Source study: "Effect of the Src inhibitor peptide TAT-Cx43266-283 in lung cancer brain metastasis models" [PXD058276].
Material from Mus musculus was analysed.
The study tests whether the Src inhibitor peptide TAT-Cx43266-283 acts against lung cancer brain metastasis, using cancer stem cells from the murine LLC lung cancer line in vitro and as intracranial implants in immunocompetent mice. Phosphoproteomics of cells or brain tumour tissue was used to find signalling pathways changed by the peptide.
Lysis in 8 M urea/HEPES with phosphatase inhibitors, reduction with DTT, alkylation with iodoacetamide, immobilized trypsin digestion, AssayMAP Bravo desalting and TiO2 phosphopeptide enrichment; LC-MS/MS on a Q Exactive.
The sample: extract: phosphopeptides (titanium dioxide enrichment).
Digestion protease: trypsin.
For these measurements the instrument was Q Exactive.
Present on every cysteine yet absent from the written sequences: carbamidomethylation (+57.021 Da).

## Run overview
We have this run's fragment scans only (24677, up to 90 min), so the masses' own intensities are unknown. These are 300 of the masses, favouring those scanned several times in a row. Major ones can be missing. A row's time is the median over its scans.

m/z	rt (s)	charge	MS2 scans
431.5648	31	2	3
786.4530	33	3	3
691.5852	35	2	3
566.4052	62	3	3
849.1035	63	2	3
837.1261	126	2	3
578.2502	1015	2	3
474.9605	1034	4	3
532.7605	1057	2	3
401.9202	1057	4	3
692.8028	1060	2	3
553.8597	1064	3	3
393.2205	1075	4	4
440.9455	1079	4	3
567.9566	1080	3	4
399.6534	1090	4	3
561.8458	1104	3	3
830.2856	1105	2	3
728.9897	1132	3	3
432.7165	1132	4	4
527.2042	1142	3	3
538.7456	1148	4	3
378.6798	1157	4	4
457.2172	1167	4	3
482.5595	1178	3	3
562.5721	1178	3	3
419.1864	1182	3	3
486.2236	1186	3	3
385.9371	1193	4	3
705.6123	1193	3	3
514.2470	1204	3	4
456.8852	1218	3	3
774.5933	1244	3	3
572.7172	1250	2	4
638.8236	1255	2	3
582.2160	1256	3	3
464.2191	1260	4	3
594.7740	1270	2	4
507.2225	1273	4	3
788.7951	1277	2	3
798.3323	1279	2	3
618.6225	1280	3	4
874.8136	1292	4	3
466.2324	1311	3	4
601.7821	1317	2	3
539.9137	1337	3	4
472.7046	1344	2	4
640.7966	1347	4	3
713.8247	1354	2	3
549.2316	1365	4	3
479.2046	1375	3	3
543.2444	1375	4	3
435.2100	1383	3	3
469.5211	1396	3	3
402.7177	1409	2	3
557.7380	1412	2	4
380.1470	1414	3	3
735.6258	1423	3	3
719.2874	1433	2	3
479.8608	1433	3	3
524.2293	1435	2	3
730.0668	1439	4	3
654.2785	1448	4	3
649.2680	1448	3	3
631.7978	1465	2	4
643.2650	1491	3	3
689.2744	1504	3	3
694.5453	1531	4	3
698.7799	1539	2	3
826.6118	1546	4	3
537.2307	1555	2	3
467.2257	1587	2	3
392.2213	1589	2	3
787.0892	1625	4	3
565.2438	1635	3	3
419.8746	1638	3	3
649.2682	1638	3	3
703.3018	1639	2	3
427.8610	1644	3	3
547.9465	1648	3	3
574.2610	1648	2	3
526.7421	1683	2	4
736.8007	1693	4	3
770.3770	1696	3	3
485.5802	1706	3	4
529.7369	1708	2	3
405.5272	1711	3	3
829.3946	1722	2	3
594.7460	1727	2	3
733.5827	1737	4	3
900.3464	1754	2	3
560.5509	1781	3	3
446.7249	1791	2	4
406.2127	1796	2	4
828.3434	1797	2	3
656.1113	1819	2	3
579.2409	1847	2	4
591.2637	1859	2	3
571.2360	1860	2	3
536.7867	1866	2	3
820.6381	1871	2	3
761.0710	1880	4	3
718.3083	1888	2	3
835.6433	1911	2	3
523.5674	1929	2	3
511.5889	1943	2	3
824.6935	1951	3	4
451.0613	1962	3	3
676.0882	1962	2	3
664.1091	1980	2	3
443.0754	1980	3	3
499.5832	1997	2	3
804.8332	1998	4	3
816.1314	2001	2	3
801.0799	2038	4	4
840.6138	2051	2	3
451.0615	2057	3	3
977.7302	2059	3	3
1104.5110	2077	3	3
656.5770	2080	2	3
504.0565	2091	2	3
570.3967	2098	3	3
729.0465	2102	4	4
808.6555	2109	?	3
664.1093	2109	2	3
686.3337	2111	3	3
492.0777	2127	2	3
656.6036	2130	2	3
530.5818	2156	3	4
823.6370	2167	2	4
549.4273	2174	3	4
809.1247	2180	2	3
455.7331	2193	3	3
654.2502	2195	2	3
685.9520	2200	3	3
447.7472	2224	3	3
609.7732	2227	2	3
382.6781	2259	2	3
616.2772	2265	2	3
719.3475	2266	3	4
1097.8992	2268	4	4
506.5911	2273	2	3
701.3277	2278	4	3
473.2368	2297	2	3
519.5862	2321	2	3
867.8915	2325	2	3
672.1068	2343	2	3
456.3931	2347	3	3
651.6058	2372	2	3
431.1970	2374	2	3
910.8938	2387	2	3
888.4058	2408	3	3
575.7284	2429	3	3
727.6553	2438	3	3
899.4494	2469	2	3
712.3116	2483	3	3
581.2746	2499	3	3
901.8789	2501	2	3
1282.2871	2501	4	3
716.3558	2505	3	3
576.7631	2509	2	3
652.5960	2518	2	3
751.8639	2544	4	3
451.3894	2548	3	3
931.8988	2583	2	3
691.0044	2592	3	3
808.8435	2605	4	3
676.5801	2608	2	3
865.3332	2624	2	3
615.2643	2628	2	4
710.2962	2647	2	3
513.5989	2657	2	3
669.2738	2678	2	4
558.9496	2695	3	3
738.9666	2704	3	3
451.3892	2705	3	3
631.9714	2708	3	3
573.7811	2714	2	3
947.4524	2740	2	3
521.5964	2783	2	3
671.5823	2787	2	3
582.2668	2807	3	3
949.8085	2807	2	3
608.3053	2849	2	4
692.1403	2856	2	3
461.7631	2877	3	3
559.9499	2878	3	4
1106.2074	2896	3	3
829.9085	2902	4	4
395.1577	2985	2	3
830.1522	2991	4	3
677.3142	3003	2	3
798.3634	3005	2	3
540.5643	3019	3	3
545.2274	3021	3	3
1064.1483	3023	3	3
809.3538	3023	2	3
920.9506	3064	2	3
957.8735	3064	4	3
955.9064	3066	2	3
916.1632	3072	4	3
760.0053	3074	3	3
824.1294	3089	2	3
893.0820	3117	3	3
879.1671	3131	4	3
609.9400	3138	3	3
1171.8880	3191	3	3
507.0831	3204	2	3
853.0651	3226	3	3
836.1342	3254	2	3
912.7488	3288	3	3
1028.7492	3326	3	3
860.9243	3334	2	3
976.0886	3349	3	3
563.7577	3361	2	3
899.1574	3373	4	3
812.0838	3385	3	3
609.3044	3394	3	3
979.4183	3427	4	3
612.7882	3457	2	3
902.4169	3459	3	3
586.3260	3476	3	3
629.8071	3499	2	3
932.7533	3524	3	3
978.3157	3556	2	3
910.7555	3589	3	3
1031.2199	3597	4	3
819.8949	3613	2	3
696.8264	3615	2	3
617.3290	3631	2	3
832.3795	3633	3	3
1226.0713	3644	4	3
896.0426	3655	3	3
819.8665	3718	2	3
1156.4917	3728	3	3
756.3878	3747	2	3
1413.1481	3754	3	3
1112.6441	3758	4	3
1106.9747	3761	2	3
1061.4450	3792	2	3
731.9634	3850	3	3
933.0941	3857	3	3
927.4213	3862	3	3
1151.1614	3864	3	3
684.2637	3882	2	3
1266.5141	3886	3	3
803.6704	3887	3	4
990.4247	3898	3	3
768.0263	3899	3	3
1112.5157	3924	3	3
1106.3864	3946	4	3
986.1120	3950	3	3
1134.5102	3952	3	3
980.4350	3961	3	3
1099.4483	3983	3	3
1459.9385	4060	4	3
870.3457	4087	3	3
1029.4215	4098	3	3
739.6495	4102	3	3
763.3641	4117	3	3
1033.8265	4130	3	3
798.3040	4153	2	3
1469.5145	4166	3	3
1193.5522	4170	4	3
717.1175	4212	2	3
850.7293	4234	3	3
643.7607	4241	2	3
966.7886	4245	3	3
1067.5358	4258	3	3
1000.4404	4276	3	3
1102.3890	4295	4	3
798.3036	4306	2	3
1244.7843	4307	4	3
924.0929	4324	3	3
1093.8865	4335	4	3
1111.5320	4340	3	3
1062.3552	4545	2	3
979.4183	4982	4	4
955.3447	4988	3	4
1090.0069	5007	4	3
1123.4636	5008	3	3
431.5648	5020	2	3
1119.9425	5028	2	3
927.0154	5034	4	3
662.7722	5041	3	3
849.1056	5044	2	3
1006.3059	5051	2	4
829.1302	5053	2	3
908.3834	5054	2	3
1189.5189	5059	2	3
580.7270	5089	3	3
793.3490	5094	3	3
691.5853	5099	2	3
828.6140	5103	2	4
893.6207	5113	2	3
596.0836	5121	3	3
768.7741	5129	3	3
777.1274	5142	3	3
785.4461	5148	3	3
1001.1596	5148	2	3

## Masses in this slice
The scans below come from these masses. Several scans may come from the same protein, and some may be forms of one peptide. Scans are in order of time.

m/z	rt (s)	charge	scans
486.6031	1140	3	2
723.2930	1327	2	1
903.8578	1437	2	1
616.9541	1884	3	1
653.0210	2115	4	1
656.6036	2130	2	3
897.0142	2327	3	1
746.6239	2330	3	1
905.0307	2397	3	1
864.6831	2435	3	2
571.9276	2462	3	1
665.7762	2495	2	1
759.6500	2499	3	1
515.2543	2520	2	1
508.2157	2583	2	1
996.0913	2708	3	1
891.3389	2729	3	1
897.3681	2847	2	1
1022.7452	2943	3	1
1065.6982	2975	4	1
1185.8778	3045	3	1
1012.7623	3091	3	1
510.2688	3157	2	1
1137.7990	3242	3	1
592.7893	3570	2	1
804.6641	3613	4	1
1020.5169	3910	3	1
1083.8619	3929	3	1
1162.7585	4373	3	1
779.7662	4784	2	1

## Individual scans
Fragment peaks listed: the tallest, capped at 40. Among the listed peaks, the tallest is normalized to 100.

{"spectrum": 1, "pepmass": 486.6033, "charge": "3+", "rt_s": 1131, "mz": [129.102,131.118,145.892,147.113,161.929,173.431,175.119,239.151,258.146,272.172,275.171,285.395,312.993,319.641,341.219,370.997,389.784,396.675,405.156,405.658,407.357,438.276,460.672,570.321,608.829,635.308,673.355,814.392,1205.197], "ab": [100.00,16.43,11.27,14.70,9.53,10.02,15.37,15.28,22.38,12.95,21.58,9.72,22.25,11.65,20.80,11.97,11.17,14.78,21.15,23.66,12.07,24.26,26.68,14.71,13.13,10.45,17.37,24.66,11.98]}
Proposed peptides: unassigned

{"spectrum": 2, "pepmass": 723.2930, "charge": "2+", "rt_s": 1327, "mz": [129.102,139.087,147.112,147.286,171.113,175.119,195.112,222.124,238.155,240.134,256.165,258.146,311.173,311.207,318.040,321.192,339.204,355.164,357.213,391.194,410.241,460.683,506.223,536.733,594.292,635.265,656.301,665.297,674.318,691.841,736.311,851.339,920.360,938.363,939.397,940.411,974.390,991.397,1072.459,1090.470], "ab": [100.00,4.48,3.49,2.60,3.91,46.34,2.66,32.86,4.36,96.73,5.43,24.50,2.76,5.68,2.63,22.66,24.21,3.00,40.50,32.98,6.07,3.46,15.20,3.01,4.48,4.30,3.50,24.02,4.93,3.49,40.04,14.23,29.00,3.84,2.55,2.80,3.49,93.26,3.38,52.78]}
Proposed peptides:
1. EKVAS(+79.97)DTEDTDR: secure, 99%
From: Arginine-glutamic acid dipeptide repeats protein (Rere, Q80TZ9)
Marked peaks: 240.134 [b2-H2O+] | 991.397 [y9-H3PO4+] | 1090.470 [y10-H3PO4+] | 175.119 [y1+] | 357.213 [b3+] | 736.311 [y6+] | 391.194 [y3+] | 920.360 [y8-H3PO4+] | 258.146 [b2+] | 339.204 [b3-H2O+] | 506.223 [y4+] | 851.339 [y7+] | 410.241 [b4-H2O+] | 635.265 [y5+] | 171.113 [VA internal] | 460.683 [y8-H3PO4++]

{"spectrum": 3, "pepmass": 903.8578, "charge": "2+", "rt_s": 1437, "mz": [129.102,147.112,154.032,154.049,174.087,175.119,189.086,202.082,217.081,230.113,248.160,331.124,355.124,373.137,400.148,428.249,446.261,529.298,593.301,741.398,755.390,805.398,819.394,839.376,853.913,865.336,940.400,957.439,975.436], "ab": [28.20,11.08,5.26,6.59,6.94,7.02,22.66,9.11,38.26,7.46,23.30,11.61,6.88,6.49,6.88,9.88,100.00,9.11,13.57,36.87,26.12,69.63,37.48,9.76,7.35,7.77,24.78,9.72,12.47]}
Proposed peptides:
1. SENSSTQSS(+79.97)PEM(+15.99)PTTK: favoured, 75%
2. SENSSTQS(+79.97)SPEM(+15.99)PTTK: outside chance, 25%
The peaks do not settle the modification site.
From: Rap1 GTPase-activating protein 1 (Rap1gap, A2ALS5)
Marked peaks, assuming the first: 446.261 [y4+] | 217.081 [b2+] | 819.394 [y7+] | 129.102 [y1-H2O+] | 755.390 [y7-CH4SO+] | 248.160 [y2+] | 189.086 [a2+] | 593.301 [y5+] | 975.436 [y9-H3PO4+] | 331.124 [b3+] | 147.112 [y1+] | 428.249 [y4-H2O+] | 202.082 [NS internal] | 529.298 [y5-CH4SO+] | 230.113 [TQ internal] | 174.087 [NS-CO internal] | 400.148 [b4-H2O+]

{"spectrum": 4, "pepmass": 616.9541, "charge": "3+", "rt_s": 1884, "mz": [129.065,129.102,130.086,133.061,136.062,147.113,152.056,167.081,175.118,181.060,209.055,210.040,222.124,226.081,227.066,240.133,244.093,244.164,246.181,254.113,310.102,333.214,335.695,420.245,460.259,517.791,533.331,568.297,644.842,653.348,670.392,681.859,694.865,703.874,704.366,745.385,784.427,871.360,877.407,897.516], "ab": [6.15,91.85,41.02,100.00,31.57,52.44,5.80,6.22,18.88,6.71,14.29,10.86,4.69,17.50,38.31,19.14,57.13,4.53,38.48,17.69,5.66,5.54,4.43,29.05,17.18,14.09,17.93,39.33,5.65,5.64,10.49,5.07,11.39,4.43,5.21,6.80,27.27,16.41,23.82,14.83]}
Proposed peptides:
1. DQTTS(+79.97)TTHINHISSVK: favoured, 70%
2. DQTTST(+79.97)THINHISSVK: outside chance, 15%
3. DQTTSTT(+79.97)HINHISSVK: outside chance, 5%
The peaks do not settle the modification site.
From: Protein FAM171B (Fam171b, Q14CH0)
Marked peaks, assuming the first: 129.102 [y1-H2O+] | 244.093 [b2+] | 147.113 [y1+] | 130.086 [y1-NH3+] | 246.181 [y2+] | 227.066 [b2-NH3+] | 420.245 [y4+] | 784.427 [y7+] | 533.331 [y5+] | 226.081 [b2-H2O+] | 897.516 [y8+] | 517.791 [y9++] | 670.392 [y6+] | 653.348 [y12-H3PO4++] | 333.214 [y3+] | 703.874 [y13-H3PO4++] | 335.695 [y6++]

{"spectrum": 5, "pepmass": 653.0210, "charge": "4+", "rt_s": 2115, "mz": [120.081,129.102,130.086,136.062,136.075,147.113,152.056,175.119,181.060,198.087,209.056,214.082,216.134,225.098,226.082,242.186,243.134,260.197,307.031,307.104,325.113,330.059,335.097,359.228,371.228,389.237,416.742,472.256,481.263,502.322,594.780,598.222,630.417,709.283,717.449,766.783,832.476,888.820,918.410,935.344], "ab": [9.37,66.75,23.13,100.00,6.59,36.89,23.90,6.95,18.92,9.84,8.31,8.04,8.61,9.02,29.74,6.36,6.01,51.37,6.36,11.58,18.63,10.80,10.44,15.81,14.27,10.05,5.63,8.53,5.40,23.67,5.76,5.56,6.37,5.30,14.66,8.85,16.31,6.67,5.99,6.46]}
Proposed peptides:
1. QNGS(+79.97)NDSDRYSDNDEDSKIELK: uncertain, 40%
2. QNGSNDSDRYS(+79.97)DNDEDSKIELK: outside chance, 25%
3. QNGSNDS(+79.97)DRYSDNDEDSKIELK: outside chance, 20%
The peaks do not settle the modification site.
From: Lamina-associated polypeptide 2, isoforms beta/delta/epsilon/gamma (Tmpo, Q61029)
Marked peaks, assuming the first: 129.102 [y1-H2O+] | 260.197 [y2+] | 147.113 [y1+] | 226.082 [b2-NH3+] | 502.322 [y4+] | 130.086 [y1-NH3+] | 832.476 [y7+] | 359.228 [y6++] | 717.449 [y6+] | 371.228 [y3-H2O+] | 389.237 [y3+] | 225.098 [b2-H2O+] | 216.134 [SK internal] | 472.256 [y8-H2O++] | 136.075 [Y immonium] | 630.417 [y5+] | 242.186 [y2-H2O+] | 243.134 [IE internal] | 416.742 [y7++] | 598.222 [b6-H3PO4+] | 481.263 [y8++]

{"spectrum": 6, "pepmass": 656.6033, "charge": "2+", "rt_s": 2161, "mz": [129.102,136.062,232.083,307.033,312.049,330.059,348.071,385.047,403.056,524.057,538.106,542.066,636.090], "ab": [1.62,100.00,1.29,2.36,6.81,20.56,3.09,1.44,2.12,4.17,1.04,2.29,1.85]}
Proposed peptides: none found

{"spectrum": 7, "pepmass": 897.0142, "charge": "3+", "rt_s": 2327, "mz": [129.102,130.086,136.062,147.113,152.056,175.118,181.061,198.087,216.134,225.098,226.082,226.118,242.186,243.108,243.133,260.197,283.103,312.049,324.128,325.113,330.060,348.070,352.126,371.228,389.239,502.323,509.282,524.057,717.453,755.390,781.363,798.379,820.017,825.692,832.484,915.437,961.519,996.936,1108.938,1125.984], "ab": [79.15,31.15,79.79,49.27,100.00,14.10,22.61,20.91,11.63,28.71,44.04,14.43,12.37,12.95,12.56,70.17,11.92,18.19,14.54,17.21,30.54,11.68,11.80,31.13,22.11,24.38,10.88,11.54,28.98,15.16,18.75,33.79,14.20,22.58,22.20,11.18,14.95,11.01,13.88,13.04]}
Proposed peptides:
1. QNGSNDS(+79.97)DRYS(+79.97)DNDEDSKIELK: outside chance, 30%
2. QNGS(+79.97)NDS(+79.97)DRYSDNDEDSKIELK: outside chance, 25%
3. QNGS(+79.97)NDSDRYS(+79.97)DNDEDSKIELK: outside chance, 20%
4. QNGSNDS(+79.97)DRY(+79.97)SDNDEDSKIELK: outside chance, 5%
The peaks do not settle the modification site.
From: Lamina-associated polypeptide 2, isoforms beta/delta/epsilon/gamma (Tmpo, Q61029), if the peptide is right
Marked peaks, assuming the first: 129.102 [y1-H2O+] | 260.197 [y2+] | 147.113 [y1+] | 226.082 [b2-NH3+] | 130.086 [y1-NH3+] | 371.228 [y3-H2O+] | 717.453 [y6+] | 225.098 [b2-H2O+] | 502.323 [y4+] | 832.484 [y7+] | 389.239 [y3+] | 961.519 [y8+] | 243.108 [b2+] | 242.186 [y2-H2O+] | 283.103 [b3-NH3+]

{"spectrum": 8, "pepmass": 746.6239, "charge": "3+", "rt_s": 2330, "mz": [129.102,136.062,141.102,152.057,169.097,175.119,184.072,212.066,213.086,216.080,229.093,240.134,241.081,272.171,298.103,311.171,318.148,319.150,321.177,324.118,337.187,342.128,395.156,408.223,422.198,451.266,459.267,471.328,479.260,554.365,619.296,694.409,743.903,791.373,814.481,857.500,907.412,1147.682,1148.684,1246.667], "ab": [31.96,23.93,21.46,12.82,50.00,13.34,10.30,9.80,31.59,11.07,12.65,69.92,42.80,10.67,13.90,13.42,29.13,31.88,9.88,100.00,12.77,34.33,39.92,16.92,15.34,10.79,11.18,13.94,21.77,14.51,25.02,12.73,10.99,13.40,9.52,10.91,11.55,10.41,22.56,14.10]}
Proposed peptides:
1. NNYS(+79.97)PGRFS(+79.97)PDSHCVANR: favoured, 75%
2. NNYS(+79.97)PGRFSPDS(+79.97)HCVANR: outside chance, 10%
The peaks do not settle the modification site.
From: Partitioning defective 3 homolog (Pard3, Q99NH2)
Marked peaks, assuming the first: 619.296 [y5+] | 422.198 [y7++] | 791.373 [y14-H3PO4++] | 175.119 [y1+] | 229.093 [b2+] | 459.267 [y4+] | 212.066 [b2-NH3+]

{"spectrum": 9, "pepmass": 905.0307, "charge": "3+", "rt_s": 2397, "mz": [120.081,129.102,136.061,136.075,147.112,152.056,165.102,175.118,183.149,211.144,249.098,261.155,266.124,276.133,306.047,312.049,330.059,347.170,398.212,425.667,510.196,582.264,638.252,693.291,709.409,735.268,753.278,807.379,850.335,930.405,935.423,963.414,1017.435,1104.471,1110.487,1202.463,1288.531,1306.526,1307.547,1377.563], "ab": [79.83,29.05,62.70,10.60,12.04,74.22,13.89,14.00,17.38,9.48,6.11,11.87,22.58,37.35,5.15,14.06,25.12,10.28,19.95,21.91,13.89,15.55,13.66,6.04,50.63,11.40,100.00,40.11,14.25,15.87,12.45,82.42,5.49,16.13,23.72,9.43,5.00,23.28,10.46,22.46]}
Proposed peptides:
1. HQEDQDPIFQASDSSGYQS(+79.97)DHNK: probable, 95%
From: DNA-directed RNA polymerase I subunit RPA43 (Polr1f, Q78WZ7)
Marked peaks: 753.278 [b6+] | 963.414 [b8+] | 120.081 [F immonium] | 276.133 [FQ internal] | 129.102 [y1-H2O+] | 1110.487 [b9+] | 1306.526 [y12-H3PO4+] | 266.124 [b2+] | 1377.563 [y13-H3PO4+] | 425.667 [b7++] | 398.212 [y3+] | 183.149 [PI-CO internal] | 1104.471 [y10-H3PO4+] | 930.405 [y8-H3PO4+] | 582.264 [y5-H3PO4+] | 850.335 [b7+] | 510.196 [b4+] | 638.252 [b5+] | 935.423 [a8+] | 147.112 [y1+] | 261.155 [y2+] | 735.268 [b6-H2O+] | 136.075 [Y immonium] | 347.170 [FQA internal] | 211.144 [PI internal] | 1202.463 [y10+] | 249.098 [b2-NH3+] | 1017.435 [b18++] | 1288.531 [y22++]

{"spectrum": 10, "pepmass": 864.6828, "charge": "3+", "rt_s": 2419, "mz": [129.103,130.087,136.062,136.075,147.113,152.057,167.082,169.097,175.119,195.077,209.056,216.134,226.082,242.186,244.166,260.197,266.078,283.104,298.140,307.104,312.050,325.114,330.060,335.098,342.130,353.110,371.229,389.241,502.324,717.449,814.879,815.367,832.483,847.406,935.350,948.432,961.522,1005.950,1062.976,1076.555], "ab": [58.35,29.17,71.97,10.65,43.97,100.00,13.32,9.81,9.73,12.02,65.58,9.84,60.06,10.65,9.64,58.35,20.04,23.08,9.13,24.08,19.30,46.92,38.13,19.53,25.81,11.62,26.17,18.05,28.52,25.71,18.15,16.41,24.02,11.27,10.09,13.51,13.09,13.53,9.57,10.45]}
Proposed peptides:
1. (-17.03)-QNGSNDSDRYS(+79.97)DNDEDSKIELK: probable, 90%
2. (-17.03)-QNGSNDS(+79.97)DRYSDNDEDSKIELK: outside chance, 10%
The peaks do not settle the modification site.
From: Lamina-associated polypeptide 2, isoforms beta/delta/epsilon/gamma (Tmpo, Q61029)
Marked peaks, assuming the first: 209.056 [b2-NH3+] | 226.082 [b2+] | 129.103 [y1-H2O+] | 260.197 [y2+] | 147.113 [y1+] | 130.087 [y1-NH3+] | 502.324 [y4+] | 371.229 [y3-H2O+] | 717.449 [y6+] | 832.483 [y7+] | 283.104 [b3+] | 266.078 [b3-NH3+] | 389.241 [y3+] | 1005.950 [y17-H3PO4++] | 948.432 [y16-H3PO4++] | 961.522 [y8+] | 353.110 [b4-NH3+] | 847.406 [y14-H3PO4++] | 136.075 [Y immonium] | 242.186 [y2-H2O+] | 1076.555 [y9+] | 216.134 [SK internal] | 1062.976 [y18-H3PO4++]

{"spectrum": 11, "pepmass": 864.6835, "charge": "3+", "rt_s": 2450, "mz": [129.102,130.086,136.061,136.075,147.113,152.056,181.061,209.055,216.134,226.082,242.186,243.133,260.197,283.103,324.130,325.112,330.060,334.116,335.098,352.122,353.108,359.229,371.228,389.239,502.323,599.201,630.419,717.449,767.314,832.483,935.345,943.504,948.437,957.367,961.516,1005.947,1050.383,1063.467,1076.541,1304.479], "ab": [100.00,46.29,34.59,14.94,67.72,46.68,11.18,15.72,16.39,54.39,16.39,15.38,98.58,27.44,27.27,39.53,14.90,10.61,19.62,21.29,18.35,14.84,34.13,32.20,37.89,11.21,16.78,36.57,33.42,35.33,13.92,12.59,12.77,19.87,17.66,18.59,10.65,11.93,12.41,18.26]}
The same precursor as scan 10. The peaks in common include that scan's y1+, y2+, y3+, y4+, y6+, y7+, y8+ and y9+.
Proposed peptides:
1. (-17.03)-QNGSNDSDRYS(+79.97)DNDEDSKIELK: probable, 90%
2. (-17.03)-QNGSNDS(+79.97)DRYSDNDEDSKIELK: outside chance, 10%
The peaks do not settle the modification site.
From: Lamina-associated polypeptide 2, isoforms beta/delta/epsilon/gamma (Tmpo, Q61029)
Marked peaks, assuming the first: 129.102 [y1-H2O+] | 260.197 [y2+] | 147.113 [y1+] | 226.082 [b2+] | 130.086 [y1-NH3+] | 502.323 [y4+] | 717.449 [y6+] | 832.483 [y7+] | 371.228 [y3-H2O+] | 389.239 [y3+] | 283.103 [b3+] | 352.122 [b4-H2O+] | 957.367 [b9+] | 1005.947 [y17-H3PO4++] | 353.108 [b4-NH3+] | 1304.479 [b12-H3PO4+] | 961.516 [y8+] | 630.419 [y5+] | 216.134 [SK internal] | 242.186 [y2-H2O+] | 209.055 [b2-NH3+] | 243.133 [IE internal] | 136.075 [Y immonium] | 359.229 [y6++] | 948.437 [y16-H3PO4++] | 943.504 [y8-H2O+] | 1076.541 [y9+] | 599.201 [b6+]

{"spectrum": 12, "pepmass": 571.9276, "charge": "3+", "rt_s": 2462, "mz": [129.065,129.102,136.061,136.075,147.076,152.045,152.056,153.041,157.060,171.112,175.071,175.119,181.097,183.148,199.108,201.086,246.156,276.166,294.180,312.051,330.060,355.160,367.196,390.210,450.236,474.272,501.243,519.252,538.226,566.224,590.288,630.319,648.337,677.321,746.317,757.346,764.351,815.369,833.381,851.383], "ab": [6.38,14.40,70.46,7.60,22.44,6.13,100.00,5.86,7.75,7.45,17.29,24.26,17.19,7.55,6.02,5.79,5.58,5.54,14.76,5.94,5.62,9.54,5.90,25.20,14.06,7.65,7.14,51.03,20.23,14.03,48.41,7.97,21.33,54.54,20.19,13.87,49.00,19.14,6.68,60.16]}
Proposed peptides:
1. SST(+79.97)PLPTVSSSAENTR: probable, 85%
2. SS(+79.97)TPLPTVSSSAENTR: outside chance, 10%
The peaks do not settle the modification site.
From: Lamina-associated polypeptide 2, isoforms beta/delta/epsilon/gamma (Tmpo, Q61029)
Marked peaks, assuming the first: 851.383 [y8+] | 677.321 [y6+] | 519.252 [y4+] | 764.351 [y7+] | 590.288 [y5+] | 390.210 [y3+] | 175.119 [y1+] | 147.076 [a2+] | 538.226 [a5+] | 746.317 [b7-H2O+] | 175.071 [b2+] | 181.097 [PT-H2O internal] | 566.224 [b5+] | 355.160 [b4-H3PO4+] | 157.060 [b2-H2O+] | 171.112 [PT-CO internal] | 501.243 [y4-H2O+] | 833.381 [y8-H2O+] | 199.108 [PT internal] | 201.086 [AE internal] | 276.166 [y2+]

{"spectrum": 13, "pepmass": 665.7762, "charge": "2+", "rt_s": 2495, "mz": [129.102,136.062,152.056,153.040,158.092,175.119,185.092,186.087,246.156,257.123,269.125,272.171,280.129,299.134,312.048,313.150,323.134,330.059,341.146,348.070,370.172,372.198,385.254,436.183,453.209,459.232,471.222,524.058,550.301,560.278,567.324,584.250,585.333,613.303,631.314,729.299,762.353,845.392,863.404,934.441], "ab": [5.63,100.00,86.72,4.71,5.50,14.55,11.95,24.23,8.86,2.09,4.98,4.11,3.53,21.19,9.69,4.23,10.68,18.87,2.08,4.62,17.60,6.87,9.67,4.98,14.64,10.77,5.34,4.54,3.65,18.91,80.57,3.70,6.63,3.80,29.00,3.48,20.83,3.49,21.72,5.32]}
Proposed peptides:
1. (+42.01)-AANATMATSGS(+79.97)AR: uncertain, 60%
2. (+42.01)-AANATMATS(+79.97)GSAR: outside chance, 35%
The peaks do not settle the modification site.
From: Eukaryotic initiation factor 4A-III (Eif4a3, Q91VC3)
Marked peaks, assuming the first: 631.314 [y7-H3PO4+] | 863.404 [y9-H3PO4+] | 299.134 [b3+] | 762.353 [y8-H3PO4+] | 560.278 [y6-H3PO4+] | 370.172 [b4+] | 453.209 [b5-H2O+] | 175.119 [y1+] | 185.092 [b2+] | 459.232 [y5-H3PO4+] | 246.156 [y2+] | 372.198 [y4-H3PO4+] | 158.092 [y1-NH3+] | 471.222 [b5+] | 934.441 [y10-H3PO4+] | 584.250 [b6-H2O+] | 729.299 [y7+] | 257.123 [ANA internal]

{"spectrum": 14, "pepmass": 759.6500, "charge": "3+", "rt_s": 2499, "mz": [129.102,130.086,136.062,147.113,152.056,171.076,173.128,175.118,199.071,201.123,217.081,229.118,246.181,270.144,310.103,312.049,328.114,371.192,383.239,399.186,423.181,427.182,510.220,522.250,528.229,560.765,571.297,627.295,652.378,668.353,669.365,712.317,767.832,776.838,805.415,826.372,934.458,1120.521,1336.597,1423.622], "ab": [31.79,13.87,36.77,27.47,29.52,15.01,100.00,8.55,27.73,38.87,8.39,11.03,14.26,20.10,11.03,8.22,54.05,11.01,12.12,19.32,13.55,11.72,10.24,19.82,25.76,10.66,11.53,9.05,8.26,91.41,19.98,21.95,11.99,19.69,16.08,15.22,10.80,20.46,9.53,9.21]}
Proposed peptides:
1. SLS(+79.97)EEVESSEGEEHPGMHVK: secure, 98%
From: A kinase anchor protein 11 (Akap11, E9Q777)
Marked peaks: 173.128 [a2+] | 668.353 [y6+] | 201.123 [b2+] | 129.102 [y1-H2O+] | 199.071 [ES-H2O internal] | 147.113 [y1+] | 528.229 [b5-H3PO4+] | 712.317 [y13++] | 1120.521 [y10+] | 270.144 [b3-H3PO4+] | 522.250 [PGMHV internal] | 776.838 [y14++] | 399.186 [b4-H3PO4+] | 805.415 [y7+] | 826.372 [y15++] | 246.181 [y2+] | 130.086 [y1-NH3+] | 423.181 [HPGM internal] | 383.239 [y3+] | 767.832 [y14-H2O++] | 571.297 [y5+] | 229.118 [EV internal] | 934.458 [y8+] | 560.765 [y10++] | 1336.597 [y12+] | 1423.622 [y13+] | 627.295 [b6-H3PO4+] | 217.081 [ES internal]

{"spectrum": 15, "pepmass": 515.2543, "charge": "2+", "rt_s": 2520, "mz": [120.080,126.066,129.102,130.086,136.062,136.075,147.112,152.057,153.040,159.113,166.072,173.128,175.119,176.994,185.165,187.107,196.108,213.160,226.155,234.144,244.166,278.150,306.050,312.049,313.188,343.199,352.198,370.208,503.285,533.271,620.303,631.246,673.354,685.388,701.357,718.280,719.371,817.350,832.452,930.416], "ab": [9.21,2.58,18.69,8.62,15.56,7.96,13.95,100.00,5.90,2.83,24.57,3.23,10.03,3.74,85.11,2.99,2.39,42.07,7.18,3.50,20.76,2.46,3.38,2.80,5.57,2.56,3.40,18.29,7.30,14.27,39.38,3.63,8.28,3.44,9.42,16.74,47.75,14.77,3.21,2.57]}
Proposed peptides:
1. VLVSYGS(+79.97)PK: secure, 99%
From: A kinase anchor protein 11 (Akap11, E9Q777)
Marked peaks: 185.165 [a2+] | 719.371 [y7-H3PO4+] | 213.160 [b2+] | 620.303 [y6-H3PO4+] | 244.166 [y2+] | 129.102 [y1-H2O+] | 370.208 [y4-H3PO4+] | 718.280 [y6+] | 817.350 [y7+] | 533.271 [y5-H3PO4+] | 147.112 [y1+] | 130.086 [y1-NH3+] | 136.075 [Y immonium] | 226.155 [y2-H2O+] | 313.188 [y3-H3PO4+] | 631.246 [y5+] | 832.452 [y8-H3PO4+] | 187.107 [VS internal] | 159.113 [VS-CO internal]

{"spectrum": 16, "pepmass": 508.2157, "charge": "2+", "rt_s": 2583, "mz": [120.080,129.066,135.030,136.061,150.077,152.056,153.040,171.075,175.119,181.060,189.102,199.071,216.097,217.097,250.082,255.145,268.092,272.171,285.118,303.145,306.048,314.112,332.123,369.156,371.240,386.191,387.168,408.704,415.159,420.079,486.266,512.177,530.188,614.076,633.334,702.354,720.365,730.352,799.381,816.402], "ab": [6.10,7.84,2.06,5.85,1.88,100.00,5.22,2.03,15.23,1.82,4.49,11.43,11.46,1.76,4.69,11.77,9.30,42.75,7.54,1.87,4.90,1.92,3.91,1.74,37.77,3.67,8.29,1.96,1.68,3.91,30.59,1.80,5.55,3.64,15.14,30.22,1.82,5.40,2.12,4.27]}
Proposed peptides:
1. TNS(+79.97)FDVPR: secure, 99%
From: Homeobox protein Rhox5 (Rhox5, P52651)
Marked peaks: 272.171 [y2+] | 371.240 [y3+] | 486.266 [y4+] | 702.354 [y6-H3PO4+] | 175.119 [y1+] | 633.334 [y5+] | 255.145 [y2-NH3+] | 216.097 [b2+] | 199.071 [b2-NH3+] | 285.118 [b3-H3PO4+] | 120.080 [F immonium] | 816.402 [y7-H3PO4+] | 408.704 [y7-H3PO4++]

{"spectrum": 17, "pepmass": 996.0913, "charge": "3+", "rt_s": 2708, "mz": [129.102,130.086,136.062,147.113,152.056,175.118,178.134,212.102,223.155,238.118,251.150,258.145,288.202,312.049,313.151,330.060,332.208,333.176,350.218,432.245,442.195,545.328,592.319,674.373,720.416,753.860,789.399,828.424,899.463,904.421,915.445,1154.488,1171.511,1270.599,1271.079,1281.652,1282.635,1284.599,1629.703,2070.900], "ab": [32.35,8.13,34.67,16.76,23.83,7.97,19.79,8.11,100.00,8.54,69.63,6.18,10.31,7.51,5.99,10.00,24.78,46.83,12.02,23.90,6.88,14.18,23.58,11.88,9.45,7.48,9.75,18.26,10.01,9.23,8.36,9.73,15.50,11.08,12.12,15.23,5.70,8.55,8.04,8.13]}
Proposed peptides:
1. HIVNGAKPNTESEEIS(+79.97)S(+79.97)EDDELVGEK: favoured, 80%
From: Protein AATF (Aatf, Q9JKX4), if the peptide is right
Marked peaks: 223.155 [a2+] | 251.150 [b2+] | 333.176 [y3+] | 129.102 [y1-H2O+] | 332.208 [b3-H2O+] | 432.245 [y4+] | 592.319 [b6+] | 147.113 [y1+] | 545.328 [y5+] | 350.218 [b3+] | 674.373 [y6+] | 789.399 [y7+] | 720.416 [b7+] | 904.421 [y8+] | 130.086 [y1-NH3+] | 212.102 [PN internal] | 753.860 [b14++] | 442.195 [PNTE internal] | 258.145 [y2-H2O+] | 313.151 [PNT internal]

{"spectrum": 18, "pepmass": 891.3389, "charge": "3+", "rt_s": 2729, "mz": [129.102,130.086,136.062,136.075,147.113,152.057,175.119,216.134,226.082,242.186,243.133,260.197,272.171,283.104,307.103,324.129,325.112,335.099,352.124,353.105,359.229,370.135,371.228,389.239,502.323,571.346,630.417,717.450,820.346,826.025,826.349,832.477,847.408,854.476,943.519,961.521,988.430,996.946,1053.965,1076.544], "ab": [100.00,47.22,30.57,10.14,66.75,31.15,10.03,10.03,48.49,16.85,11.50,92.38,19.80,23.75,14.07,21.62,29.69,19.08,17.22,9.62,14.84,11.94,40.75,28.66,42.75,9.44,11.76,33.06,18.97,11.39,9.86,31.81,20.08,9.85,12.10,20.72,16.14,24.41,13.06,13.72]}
Compared with scan 11, this peptide measures about 79.97 Da heavier. Shared peaks include that scan's y3+, y4+, y5+, y6+, y6++, y7+, y8+ and y9+.
Proposed peptides:
1. (-17.03)-QNGSNDS(+79.97)DRYS(+79.97)DNDEDSKIELK: probable, 85%
2. (-17.03)-QNGSNDSDRY(+79.97)S(+79.97)DNDEDSKIELK: outside chance, 5%
The peaks do not settle the modification site.
From: Lamina-associated polypeptide 2, isoforms beta/delta/epsilon/gamma (Tmpo, Q61029)
Marked peaks, assuming the first: 129.102 [y1-H2O+] | 260.197 [y2+] | 147.113 [y1+] | 226.082 [b2+] | 130.086 [y1-NH3+] | 502.323 [y4+] | 371.228 [y3-H2O+] | 717.450 [y6+] | 832.477 [y7+] | 389.239 [y3+] | 283.104 [b3+] | 961.521 [y8+] | 847.408 [y14-H3PO4++] | 352.124 [b4-H2O+] | 242.186 [y2-H2O+] | 359.229 [y6++] | 1076.544 [y9+] | 370.135 [b4+] | 630.417 [y5+] | 243.133 [IE internal] | 136.075 [Y immonium] | 216.134 [SK internal] | 353.105 [b4-NH3+]

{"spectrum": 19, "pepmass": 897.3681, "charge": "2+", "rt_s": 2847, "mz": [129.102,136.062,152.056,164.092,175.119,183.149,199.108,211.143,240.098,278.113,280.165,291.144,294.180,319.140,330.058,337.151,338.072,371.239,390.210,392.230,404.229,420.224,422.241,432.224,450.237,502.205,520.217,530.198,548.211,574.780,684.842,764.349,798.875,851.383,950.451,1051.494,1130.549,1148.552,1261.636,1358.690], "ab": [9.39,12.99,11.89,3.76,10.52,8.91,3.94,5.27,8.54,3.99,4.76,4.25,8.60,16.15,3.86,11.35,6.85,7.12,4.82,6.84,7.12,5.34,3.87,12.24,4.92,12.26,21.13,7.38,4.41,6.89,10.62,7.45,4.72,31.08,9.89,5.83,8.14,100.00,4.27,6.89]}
Proposed peptides:
1. S(+79.97)ST(+79.97)PLPTVSSSAENTR: uncertain, 40%
2. S(+79.97)S(+79.97)TPLPTVSSSAENTR: outside chance, 30%
3. SS(+79.97)T(+79.97)PLPTVSSSAENTR: outside chance, 30%
The peaks do not settle the modification site.
From: Lamina-associated polypeptide 2, isoforms beta/delta/epsilon/gamma (Tmpo, Q61029)
Marked peaks, assuming the first: 1148.552 [y11+] | 851.383 [y8+] | 175.119 [y1+] | 950.451 [y9+] | 183.149 [PL-CO internal] | 1130.549 [y11-H2O+] | 764.349 [y7+] | 574.780 [y11++] | 1358.690 [y13+] | 338.072 [b3-H3PO4+] | 1051.494 [y10+] | 211.143 [PL internal] | 390.210 [y3+] | 548.211 [b5-H3PO4+] | 1261.636 [y12+] | 199.108 [PT internal]

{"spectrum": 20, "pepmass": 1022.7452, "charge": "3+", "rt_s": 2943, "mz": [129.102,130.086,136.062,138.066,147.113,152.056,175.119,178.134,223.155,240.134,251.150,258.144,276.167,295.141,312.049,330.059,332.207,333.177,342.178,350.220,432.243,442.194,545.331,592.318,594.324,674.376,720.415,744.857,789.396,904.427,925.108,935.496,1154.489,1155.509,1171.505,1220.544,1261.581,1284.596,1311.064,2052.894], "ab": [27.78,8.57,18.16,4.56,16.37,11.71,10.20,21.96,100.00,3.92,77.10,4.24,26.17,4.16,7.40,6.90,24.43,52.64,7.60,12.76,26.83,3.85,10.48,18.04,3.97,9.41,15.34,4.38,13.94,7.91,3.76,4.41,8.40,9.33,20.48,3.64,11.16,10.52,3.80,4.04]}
Proposed peptides:
1. HIVNGAKPNTES(+79.97)EEIS(+79.97)S(+79.97)EDDELVGEK: favoured, 65%
2. HIVNGAKPNT(+79.97)ESEEIS(+79.97)S(+79.97)EDDELVGEK: outside chance, 20%
The peaks do not settle the modification site.
From: Protein AATF (Aatf, Q9JKX4)
Marked peaks, assuming the first: 223.155 [a2+] | 251.150 [b2+] | 333.177 [y3+] | 129.102 [y1-H2O+] | 432.243 [y4+] | 332.207 [b3-H2O+] | 592.318 [b6+] | 147.113 [y1+] | 720.415 [b7+] | 789.396 [y7+] | 350.220 [b3+] | 545.331 [y5+] | 674.376 [y6+] | 130.086 [y1-NH3+] | 904.427 [y8+] | 342.178 [VNGA internal] | 744.857 [b14-H3PO4++] | 258.144 [y2-H2O+] | 442.194 [PNTE internal]

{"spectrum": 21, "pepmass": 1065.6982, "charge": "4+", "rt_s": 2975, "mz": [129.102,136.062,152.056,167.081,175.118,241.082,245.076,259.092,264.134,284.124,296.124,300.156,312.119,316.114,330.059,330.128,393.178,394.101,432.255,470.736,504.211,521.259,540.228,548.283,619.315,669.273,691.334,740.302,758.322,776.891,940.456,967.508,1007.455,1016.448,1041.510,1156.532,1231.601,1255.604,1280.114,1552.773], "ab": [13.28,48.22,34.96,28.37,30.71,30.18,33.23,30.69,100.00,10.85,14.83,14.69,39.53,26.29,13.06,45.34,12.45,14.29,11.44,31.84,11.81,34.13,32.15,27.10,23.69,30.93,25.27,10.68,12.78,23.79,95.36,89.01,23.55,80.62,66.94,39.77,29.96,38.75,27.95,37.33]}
Proposed peptides:
1. EEALDEAEEPES(+79.97)PPPPPRS(+79.97)PS(+79.97)PEPTVVDTPSHASQSAR: favoured, 75%
From: Arginine-glutamic acid dipeptide repeats protein (Rere, Q80TZ9), if the peptide is right
Marked peaks: 940.456 [y9+] | 1041.510 [y10+] | 330.128 [b3+] | 1156.532 [y11+] | 312.119 [b3-H2O+] | 1255.604 [y12+] | 1552.773 [y15+] | 521.259 [y10++] | 245.076 [DE internal] | 540.228 [b5-H2O+] | 470.736 [y9++] | 669.273 [b6-H2O+] | 175.118 [y1+] | 259.092 [b2+] | 241.082 [b2-H2O+] | 1280.114 [y24-H3PO4++] | 548.283 [y5+] | 316.114 [DEA internal] | 776.891 [y15++] | 619.315 [y6+] | 300.156 [ALD internal] | 394.101 [PES(+79.97) internal] | 758.322 [b7+] | 740.302 [b7-H2O+]

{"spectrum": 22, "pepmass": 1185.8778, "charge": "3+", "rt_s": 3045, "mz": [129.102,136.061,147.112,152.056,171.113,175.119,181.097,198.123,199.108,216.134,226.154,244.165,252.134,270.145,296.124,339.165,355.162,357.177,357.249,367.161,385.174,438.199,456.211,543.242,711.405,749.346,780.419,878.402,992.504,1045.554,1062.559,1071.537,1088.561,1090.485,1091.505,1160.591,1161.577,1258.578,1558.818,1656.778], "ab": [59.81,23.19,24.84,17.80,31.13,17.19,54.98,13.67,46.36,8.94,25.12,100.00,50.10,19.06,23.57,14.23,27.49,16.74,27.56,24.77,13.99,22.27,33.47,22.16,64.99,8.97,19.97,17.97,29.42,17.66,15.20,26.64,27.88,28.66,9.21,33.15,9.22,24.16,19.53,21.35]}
Proposed peptides:
1. ADPTASCTSYQSLASSGSKPLTSPAPDS(+79.97)PEQIPK: probable, 90%
From: Rho family-interacting cell polarization regulator 1 (Ripor1, Q68FE6)
Marked peaks: 244.165 [y2+] | 711.405 [y6+] | 129.102 [y1-H2O+] | 181.097 [PT-H2O internal] | 252.134 [PTA-H2O internal] | 199.108 [PT internal] | 456.211 [b5+] | 1160.591 [y11-H3PO4+] | 171.113 [PT-CO internal] | 992.504 [y9-H3PO4+] | 1090.485 [y9+] | 357.249 [y3+] | 355.162 [PEQ internal] | 226.154 [y2-H2O+] | 147.112 [y1+] | 367.161 [b4-H2O+] | 1258.578 [y11+] | 438.199 [b5-H2O+] | 543.242 [b6+] | 1656.778 [y15+] | 780.419 [y7-H3PO4+] | 1558.818 [y15-H3PO4+] | 270.145 [PTA internal] | 878.402 [y7+] | 357.177 [a4+] | 385.174 [b4+] | 198.123 [SK-H2O internal] | 1091.505 [y31+++] | 216.134 [SK internal]

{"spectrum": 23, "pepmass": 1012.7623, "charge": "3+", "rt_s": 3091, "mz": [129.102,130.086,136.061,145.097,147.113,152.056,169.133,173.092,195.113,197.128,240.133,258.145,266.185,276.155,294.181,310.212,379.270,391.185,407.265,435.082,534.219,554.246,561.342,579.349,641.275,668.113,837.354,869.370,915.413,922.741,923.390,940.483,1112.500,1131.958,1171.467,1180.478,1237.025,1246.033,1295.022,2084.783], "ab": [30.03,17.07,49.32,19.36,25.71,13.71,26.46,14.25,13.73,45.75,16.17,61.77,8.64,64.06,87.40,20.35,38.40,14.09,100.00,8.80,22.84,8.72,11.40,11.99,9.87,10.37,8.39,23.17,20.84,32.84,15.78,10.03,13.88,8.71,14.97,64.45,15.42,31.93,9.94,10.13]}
Proposed peptides:
1. TAPPVLPTGYDS(+79.97)EEEEESRPMSYDEK: uncertain, 55%
2. TAPPVLPT(+79.97)GYDSEEEEESRPMSYDEK: outside chance, 30%
3. TAPPVLPTGYDSEEEEES(+79.97)RPMSYDEK: outside chance, 5%
The peaks do not settle the modification site.
From: Bromodomain-containing protein 2 (Brd2, Q7JJ13)
Marked peaks, assuming the first: 407.265 [PPVL internal] | 294.181 [PPV internal] | 1180.478 [y20-H3PO4++] | 276.155 [y2+] | 258.145 [y2-H2O+] | 129.102 [y1-H2O+] | 147.113 [y1+] | 869.370 [y7+] | 534.219 [PTGYD internal] | 310.212 [PVL internal] | 145.097 [a2+] | 130.086 [y1-NH3+] | 1237.025 [y21-H3PO4++] | 173.092 [b2+] | 391.185 [y3+] | 1112.500 [y9+] | 579.349 [b6+] | 561.342 [b6-H2O+] | 641.275 [y5+] | 554.246 [y4+] | 1131.958 [y19-H3PO4++]

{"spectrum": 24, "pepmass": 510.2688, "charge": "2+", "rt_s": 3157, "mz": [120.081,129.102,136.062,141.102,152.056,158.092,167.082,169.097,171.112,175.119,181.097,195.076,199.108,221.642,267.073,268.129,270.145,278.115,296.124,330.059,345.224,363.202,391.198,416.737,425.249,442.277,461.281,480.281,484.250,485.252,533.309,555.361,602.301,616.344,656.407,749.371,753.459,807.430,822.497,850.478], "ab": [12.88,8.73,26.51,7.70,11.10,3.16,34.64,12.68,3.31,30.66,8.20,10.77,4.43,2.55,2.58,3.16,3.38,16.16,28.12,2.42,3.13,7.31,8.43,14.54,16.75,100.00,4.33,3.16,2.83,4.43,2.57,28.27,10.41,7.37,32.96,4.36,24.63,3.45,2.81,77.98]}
Proposed peptides:
1. VS(+79.97)PTLPGLR: secure, 99%
From: A kinase anchor protein 11 (Akap11, E9Q777)
Marked peaks: 442.277 [y4+] | 656.407 [y6+] | 175.119 [y1+] | 555.361 [y5+] | 753.459 [y7+] | 425.249 [y4-NH3+] | 169.097 [b2-H3PO4+] | 181.097 [PT-H2O internal] | 199.108 [PT internal] | 461.281 [p-H3PO4++] | 171.112 [GL internal] | 158.092 [y1-NH3+] | 480.281 [b5-H3PO4+] | 345.224 [y3+] | 267.073 [b2+] | 221.642 [y4++]

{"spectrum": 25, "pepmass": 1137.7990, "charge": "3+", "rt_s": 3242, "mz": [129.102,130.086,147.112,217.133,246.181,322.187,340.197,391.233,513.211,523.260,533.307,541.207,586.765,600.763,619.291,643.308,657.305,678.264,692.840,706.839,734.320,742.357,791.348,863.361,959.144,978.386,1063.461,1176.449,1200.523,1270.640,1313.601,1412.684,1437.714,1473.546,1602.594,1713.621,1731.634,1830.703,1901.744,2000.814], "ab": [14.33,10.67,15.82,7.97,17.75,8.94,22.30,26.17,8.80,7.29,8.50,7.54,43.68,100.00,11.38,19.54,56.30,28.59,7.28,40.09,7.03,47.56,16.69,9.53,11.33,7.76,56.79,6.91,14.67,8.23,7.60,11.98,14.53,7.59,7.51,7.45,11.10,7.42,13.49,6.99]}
Proposed peptides: no peptide assigned

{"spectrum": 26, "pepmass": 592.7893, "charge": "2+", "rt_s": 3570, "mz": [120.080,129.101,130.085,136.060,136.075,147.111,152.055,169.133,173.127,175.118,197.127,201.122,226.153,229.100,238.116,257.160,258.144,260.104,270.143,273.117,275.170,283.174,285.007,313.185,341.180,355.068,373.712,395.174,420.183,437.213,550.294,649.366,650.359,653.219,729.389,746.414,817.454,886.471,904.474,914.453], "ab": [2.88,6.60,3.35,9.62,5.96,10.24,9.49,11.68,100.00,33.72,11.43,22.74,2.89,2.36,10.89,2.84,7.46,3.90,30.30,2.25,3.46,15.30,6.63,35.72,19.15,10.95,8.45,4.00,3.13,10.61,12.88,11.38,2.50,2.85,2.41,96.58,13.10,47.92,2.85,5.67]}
Proposed peptides:
1. SIS(+79.97)APVIFDR: secure, 99%
From: Sorting nexin-2 (Snx2, Q9CWK8)
Marked peaks: 173.127 [a2+] | 746.414 [y6+] | 886.471 [y8-H3PO4+] | 175.118 [y1+] | 270.143 [b3-H3PO4+] | 201.122 [b2+] | 341.180 [b4-H3PO4+] | 817.454 [y7+] | 550.294 [y4+] | 169.133 [PV-CO internal] | 197.127 [PV internal] | 649.366 [y5+] | 437.213 [y3+] | 373.712 [y6++] | 420.183 [y3-NH3+] | 120.080 [F immonium] | 729.389 [y6-NH3+] | 273.117 [y2-NH3+]

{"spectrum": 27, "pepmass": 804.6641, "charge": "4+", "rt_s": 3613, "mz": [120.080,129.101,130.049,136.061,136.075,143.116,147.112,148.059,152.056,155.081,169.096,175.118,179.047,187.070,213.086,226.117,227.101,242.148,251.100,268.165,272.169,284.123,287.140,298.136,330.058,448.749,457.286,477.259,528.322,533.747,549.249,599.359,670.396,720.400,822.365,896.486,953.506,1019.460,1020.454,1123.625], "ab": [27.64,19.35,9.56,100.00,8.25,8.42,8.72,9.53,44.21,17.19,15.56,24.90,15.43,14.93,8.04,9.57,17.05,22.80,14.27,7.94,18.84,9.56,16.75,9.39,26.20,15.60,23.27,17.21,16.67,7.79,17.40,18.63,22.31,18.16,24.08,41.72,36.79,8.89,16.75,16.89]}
Proposed peptides:
1. (+42.01)-MLQNVT(+79.97)PHKLPGEGNAGLLGLGPEAAAPGKR: probable, 90%
From: Bromodomain-containing protein 2 (Brd2, Q7JJ13)
Marked peaks: 896.486 [y9+] | 953.506 [y10+] | 175.118 [y1+] | 457.286 [y4+] | 242.148 [AGL internal] | 670.396 [y7+] | 599.359 [y6+] | 477.259 [y10++] | 1123.625 [y12+] | 287.140 [b2+] | 528.322 [y5+] | 448.749 [y9++] | 226.117 [APG internal] | 284.123 [PGE internal] | 298.136 [PEA internal] | 268.165 [LPG internal]

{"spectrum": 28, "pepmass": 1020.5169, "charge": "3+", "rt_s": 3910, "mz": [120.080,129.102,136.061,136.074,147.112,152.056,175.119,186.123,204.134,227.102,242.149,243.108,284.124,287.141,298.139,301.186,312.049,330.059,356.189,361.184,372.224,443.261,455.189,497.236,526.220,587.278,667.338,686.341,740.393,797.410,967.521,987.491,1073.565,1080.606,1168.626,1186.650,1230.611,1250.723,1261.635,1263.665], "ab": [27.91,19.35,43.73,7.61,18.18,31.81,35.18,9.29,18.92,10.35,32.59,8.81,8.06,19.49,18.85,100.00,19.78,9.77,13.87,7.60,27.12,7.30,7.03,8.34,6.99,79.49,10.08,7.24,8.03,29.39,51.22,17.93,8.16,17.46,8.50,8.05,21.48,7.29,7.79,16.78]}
Against scan 27, the neutral mass is about 156.10 Da lighter. Recurring here: that scan's b2+. Shifted by that mass: that scan's y4+ to 301.186 (y3+ here), y5+ to 372.224 (y4+ here), y6+ to 443.261 (y5+ here), y9+ to 740.393 (y8+ here), y10+ to 797.410 (y9+ here).
Proposed peptides:
1. (+42.01)-MLQNVT(+79.97)PHKLPGEGNAGLLGLGPEAAAPGK: probable, 90%
From: Bromodomain-containing protein 2 (Brd2, Q7JJ13)
Marked peaks: 301.186 [y3+] | 967.521 [y11+] | 242.149 [AGL internal] | 797.410 [y9+] | 372.224 [y4+] | 287.141 [b2+] | 129.102 [y1-H2O+] | 204.134 [y2+] | 298.139 [PEA internal] | 147.112 [y1+] | 1080.606 [y12+] | 186.123 [y2-H2O+] | 243.108 [GNA internal] | 1073.565 [b9-H3PO4+] | 284.124 [PGE internal] | 1186.650 [b10-H3PO4+] | 740.393 [y8+] | 443.261 [y5+] | 455.189 [PGEGN internal]

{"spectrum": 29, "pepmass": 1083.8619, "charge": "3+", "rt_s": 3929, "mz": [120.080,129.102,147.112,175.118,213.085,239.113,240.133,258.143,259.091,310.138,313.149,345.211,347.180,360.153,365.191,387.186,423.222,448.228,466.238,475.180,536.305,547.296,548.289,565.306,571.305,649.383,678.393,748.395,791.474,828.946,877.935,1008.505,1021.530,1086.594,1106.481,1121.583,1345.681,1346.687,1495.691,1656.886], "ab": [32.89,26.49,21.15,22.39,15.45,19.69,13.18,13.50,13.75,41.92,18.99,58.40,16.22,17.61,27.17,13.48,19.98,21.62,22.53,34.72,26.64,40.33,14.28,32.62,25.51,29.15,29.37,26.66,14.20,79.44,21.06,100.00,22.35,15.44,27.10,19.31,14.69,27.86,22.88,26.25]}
Proposed peptides:
1. INHTVILDDPFDDPPDLLIPDRS(+79.97)PEPTK: probable, 90%
From: Peptidyl-prolyl cis-trans isomerase-like 4 (Ppil4, Q9CXG3)
Marked peaks: 1008.505 [y9-H3PO4+] | 828.946 [y15-H3PO4++] | 345.211 [y3+] | 310.138 [DPP internal] | 547.296 [b5-H2O+] | 475.180 [DDPF internal] | 120.080 [F immonium] | 565.306 [b5+] | 678.393 [b6+] | 365.191 [b3+] | 1106.481 [y9+] | 536.305 [PPDLL internal] | 129.102 [y1-H2O+] | 1656.886 [y15-H3PO4+] | 571.305 [y5+] | 1495.691 [b13+] | 466.238 [b4+] | 1021.530 [b9+] | 448.228 [b4-H2O+] | 147.112 [y1+] | 877.935 [y15++] | 423.222 [PPDL internal] | 239.113 [HT internal] | 1121.583 [y10-H3PO4+] | 360.153 [DPF internal] | 347.180 [b3-H2O+] | 213.085 [DP internal] | 791.474 [b7+]

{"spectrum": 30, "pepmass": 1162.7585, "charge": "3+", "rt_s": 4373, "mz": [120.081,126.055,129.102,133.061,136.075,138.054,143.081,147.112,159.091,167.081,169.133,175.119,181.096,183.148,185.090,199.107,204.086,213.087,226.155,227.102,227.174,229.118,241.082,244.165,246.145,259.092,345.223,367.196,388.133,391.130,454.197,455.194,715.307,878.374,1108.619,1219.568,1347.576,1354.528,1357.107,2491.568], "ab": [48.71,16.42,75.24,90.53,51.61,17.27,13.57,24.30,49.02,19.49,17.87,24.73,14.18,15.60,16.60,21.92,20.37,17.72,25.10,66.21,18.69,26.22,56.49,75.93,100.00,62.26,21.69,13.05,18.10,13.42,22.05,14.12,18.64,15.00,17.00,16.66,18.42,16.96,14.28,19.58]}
Proposed peptides: unidentified

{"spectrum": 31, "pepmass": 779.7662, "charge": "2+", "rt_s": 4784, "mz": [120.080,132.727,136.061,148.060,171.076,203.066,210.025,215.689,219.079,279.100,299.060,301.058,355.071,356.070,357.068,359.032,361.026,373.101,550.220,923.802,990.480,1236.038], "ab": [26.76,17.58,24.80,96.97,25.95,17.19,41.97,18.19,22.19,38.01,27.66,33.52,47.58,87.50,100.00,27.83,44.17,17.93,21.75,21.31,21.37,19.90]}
Proposed peptides:
1. SDIS(+79.97)STVS(+79.97)EVDME: outside chance, 20%
2. SDISS(+79.97)TVS(+79.97)EVDME: outside chance, 20%
3. SDIS(+79.97)S(+79.97)TVSEVDME: outside chance, 15%
4. SDISS(+79.97)T(+79.97)VSEVDME: outside chance, 10%
The peaks do not settle the modification site.
From: Pre-rRNA-processing protein TSR1 homolog (Tsr1, Q5SWD9), if the peptide is right
Marked peaks, assuming the first: 148.060 [y1+] | 279.100 [y2+] | 203.066 [b2+]

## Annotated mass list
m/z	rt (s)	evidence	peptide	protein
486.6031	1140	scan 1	no label	-
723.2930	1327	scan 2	EKVAS(+79.97)DTEDTDR	Rere
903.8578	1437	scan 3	SENSSTQSS(+79.97)PEM(+15.99)PTTK (site uncertain)	Rap1gap
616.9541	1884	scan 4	DQTTS(+79.97)TTHINHISSVK (site uncertain)	Fam171b
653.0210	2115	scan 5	QNGS(+79.97)NDSDRYSDNDEDSKIELK (site uncertain)	Tmpo
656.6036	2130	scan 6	no label	-
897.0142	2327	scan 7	QNGSNDS(+79.97)DRYS(+79.97)DNDEDSKIELK (only a guess)	Tmpo, if the peptide is right
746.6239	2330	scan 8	NNYS(+79.97)PGRFS(+79.97)PDSHCVANR (site uncertain)	Pard3
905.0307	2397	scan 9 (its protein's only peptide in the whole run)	HQEDQDPIFQASDSSGYQS(+79.97)DHNK	Polr1f (rests on one peptide)
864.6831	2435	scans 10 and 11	(-17.03)-QNGSNDSDRYS(+79.97)DNDEDSKIELK (site uncertain)	Tmpo
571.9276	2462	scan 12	SST(+79.97)PLPTVSSSAENTR (site uncertain)	Tmpo
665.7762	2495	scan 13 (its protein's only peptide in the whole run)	(+42.01)-AANATMATSGS(+79.97)AR (site uncertain)	Eif4a3 (rests on one peptide)
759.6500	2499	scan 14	SLS(+79.97)EEVESSEGEEHPGMHVK	Akap11
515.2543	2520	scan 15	VLVSYGS(+79.97)PK	Akap11
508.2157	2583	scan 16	TNS(+79.97)FDVPR	Rhox5
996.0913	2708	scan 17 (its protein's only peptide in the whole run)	HIVNGAKPNTESEEIS(+79.97)S(+79.97)EDDELVGEK (uncertain)	Aatf, if the peptide is right (rests on one peptide)
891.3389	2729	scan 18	(-17.03)-QNGSNDS(+79.97)DRYS(+79.97)DNDEDSKIELK (site uncertain)	Tmpo
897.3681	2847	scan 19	S(+79.97)ST(+79.97)PLPTVSSSAENTR (site uncertain)	Tmpo
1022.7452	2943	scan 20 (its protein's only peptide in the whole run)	HIVNGAKPNTES(+79.97)EEIS(+79.97)S(+79.97)EDDELVGEK (site uncertain)	Aatf (rests on one peptide)
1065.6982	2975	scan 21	EEALDEAEEPES(+79.97)PPPPPRS(+79.97)PS(+79.97)PEPTVVDTPSHASQSAR (uncertain)	Rere, if the peptide is right
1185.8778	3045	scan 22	ADPTASCTSYQSLASSGSKPLTSPAPDS(+79.97)PEQIPK	Ripor1
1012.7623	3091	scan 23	TAPPVLPTGYDS(+79.97)EEEEESRPMSYDEK (site uncertain)	Brd2
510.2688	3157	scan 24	VS(+79.97)PTLPGLR	Akap11
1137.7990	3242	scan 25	no label	-
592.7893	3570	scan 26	SIS(+79.97)APVIFDR	Snx2
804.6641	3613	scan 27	(+42.01)-MLQNVT(+79.97)PHKLPGEGNAGLLGLGPEAAAPGKR	Brd2
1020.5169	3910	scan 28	(+42.01)-MLQNVT(+79.97)PHKLPGEGNAGLLGLGPEAAAPGK	Brd2
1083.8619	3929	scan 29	INHTVILDDPFDDPPDLLIPDRS(+79.97)PEPTK	Ppil4
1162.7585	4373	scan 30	no label	-
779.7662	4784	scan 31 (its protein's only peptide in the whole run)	SDIS(+79.97)STVS(+79.97)EVDME (only a guess)	Tsr1, if the peptide is right (rests on one peptide)

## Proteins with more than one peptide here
- Scans 5, 10, 11, 12, 18 and 19: 2 peptides of Lamina-associated polypeptide 2, isoforms beta/delta/epsilon/gamma (Tmpo, Q61029). These scans cover residues 157-194 of its 452 residues. Scan 7 may belong here too.
- Scans 14, 15 and 24: 3 peptides of A kinase anchor protein 11 (Akap11, E9Q777). These scans cover residues 132-140, 238-246 and 1161-1180 of its 1894 residues.
- Scans 23, 27 and 28: 3 peptides of Bromodomain-containing protein 2 (Brd2, Q7JJ13). These scans cover residues 1-31 and 620-645 of its 798 residues.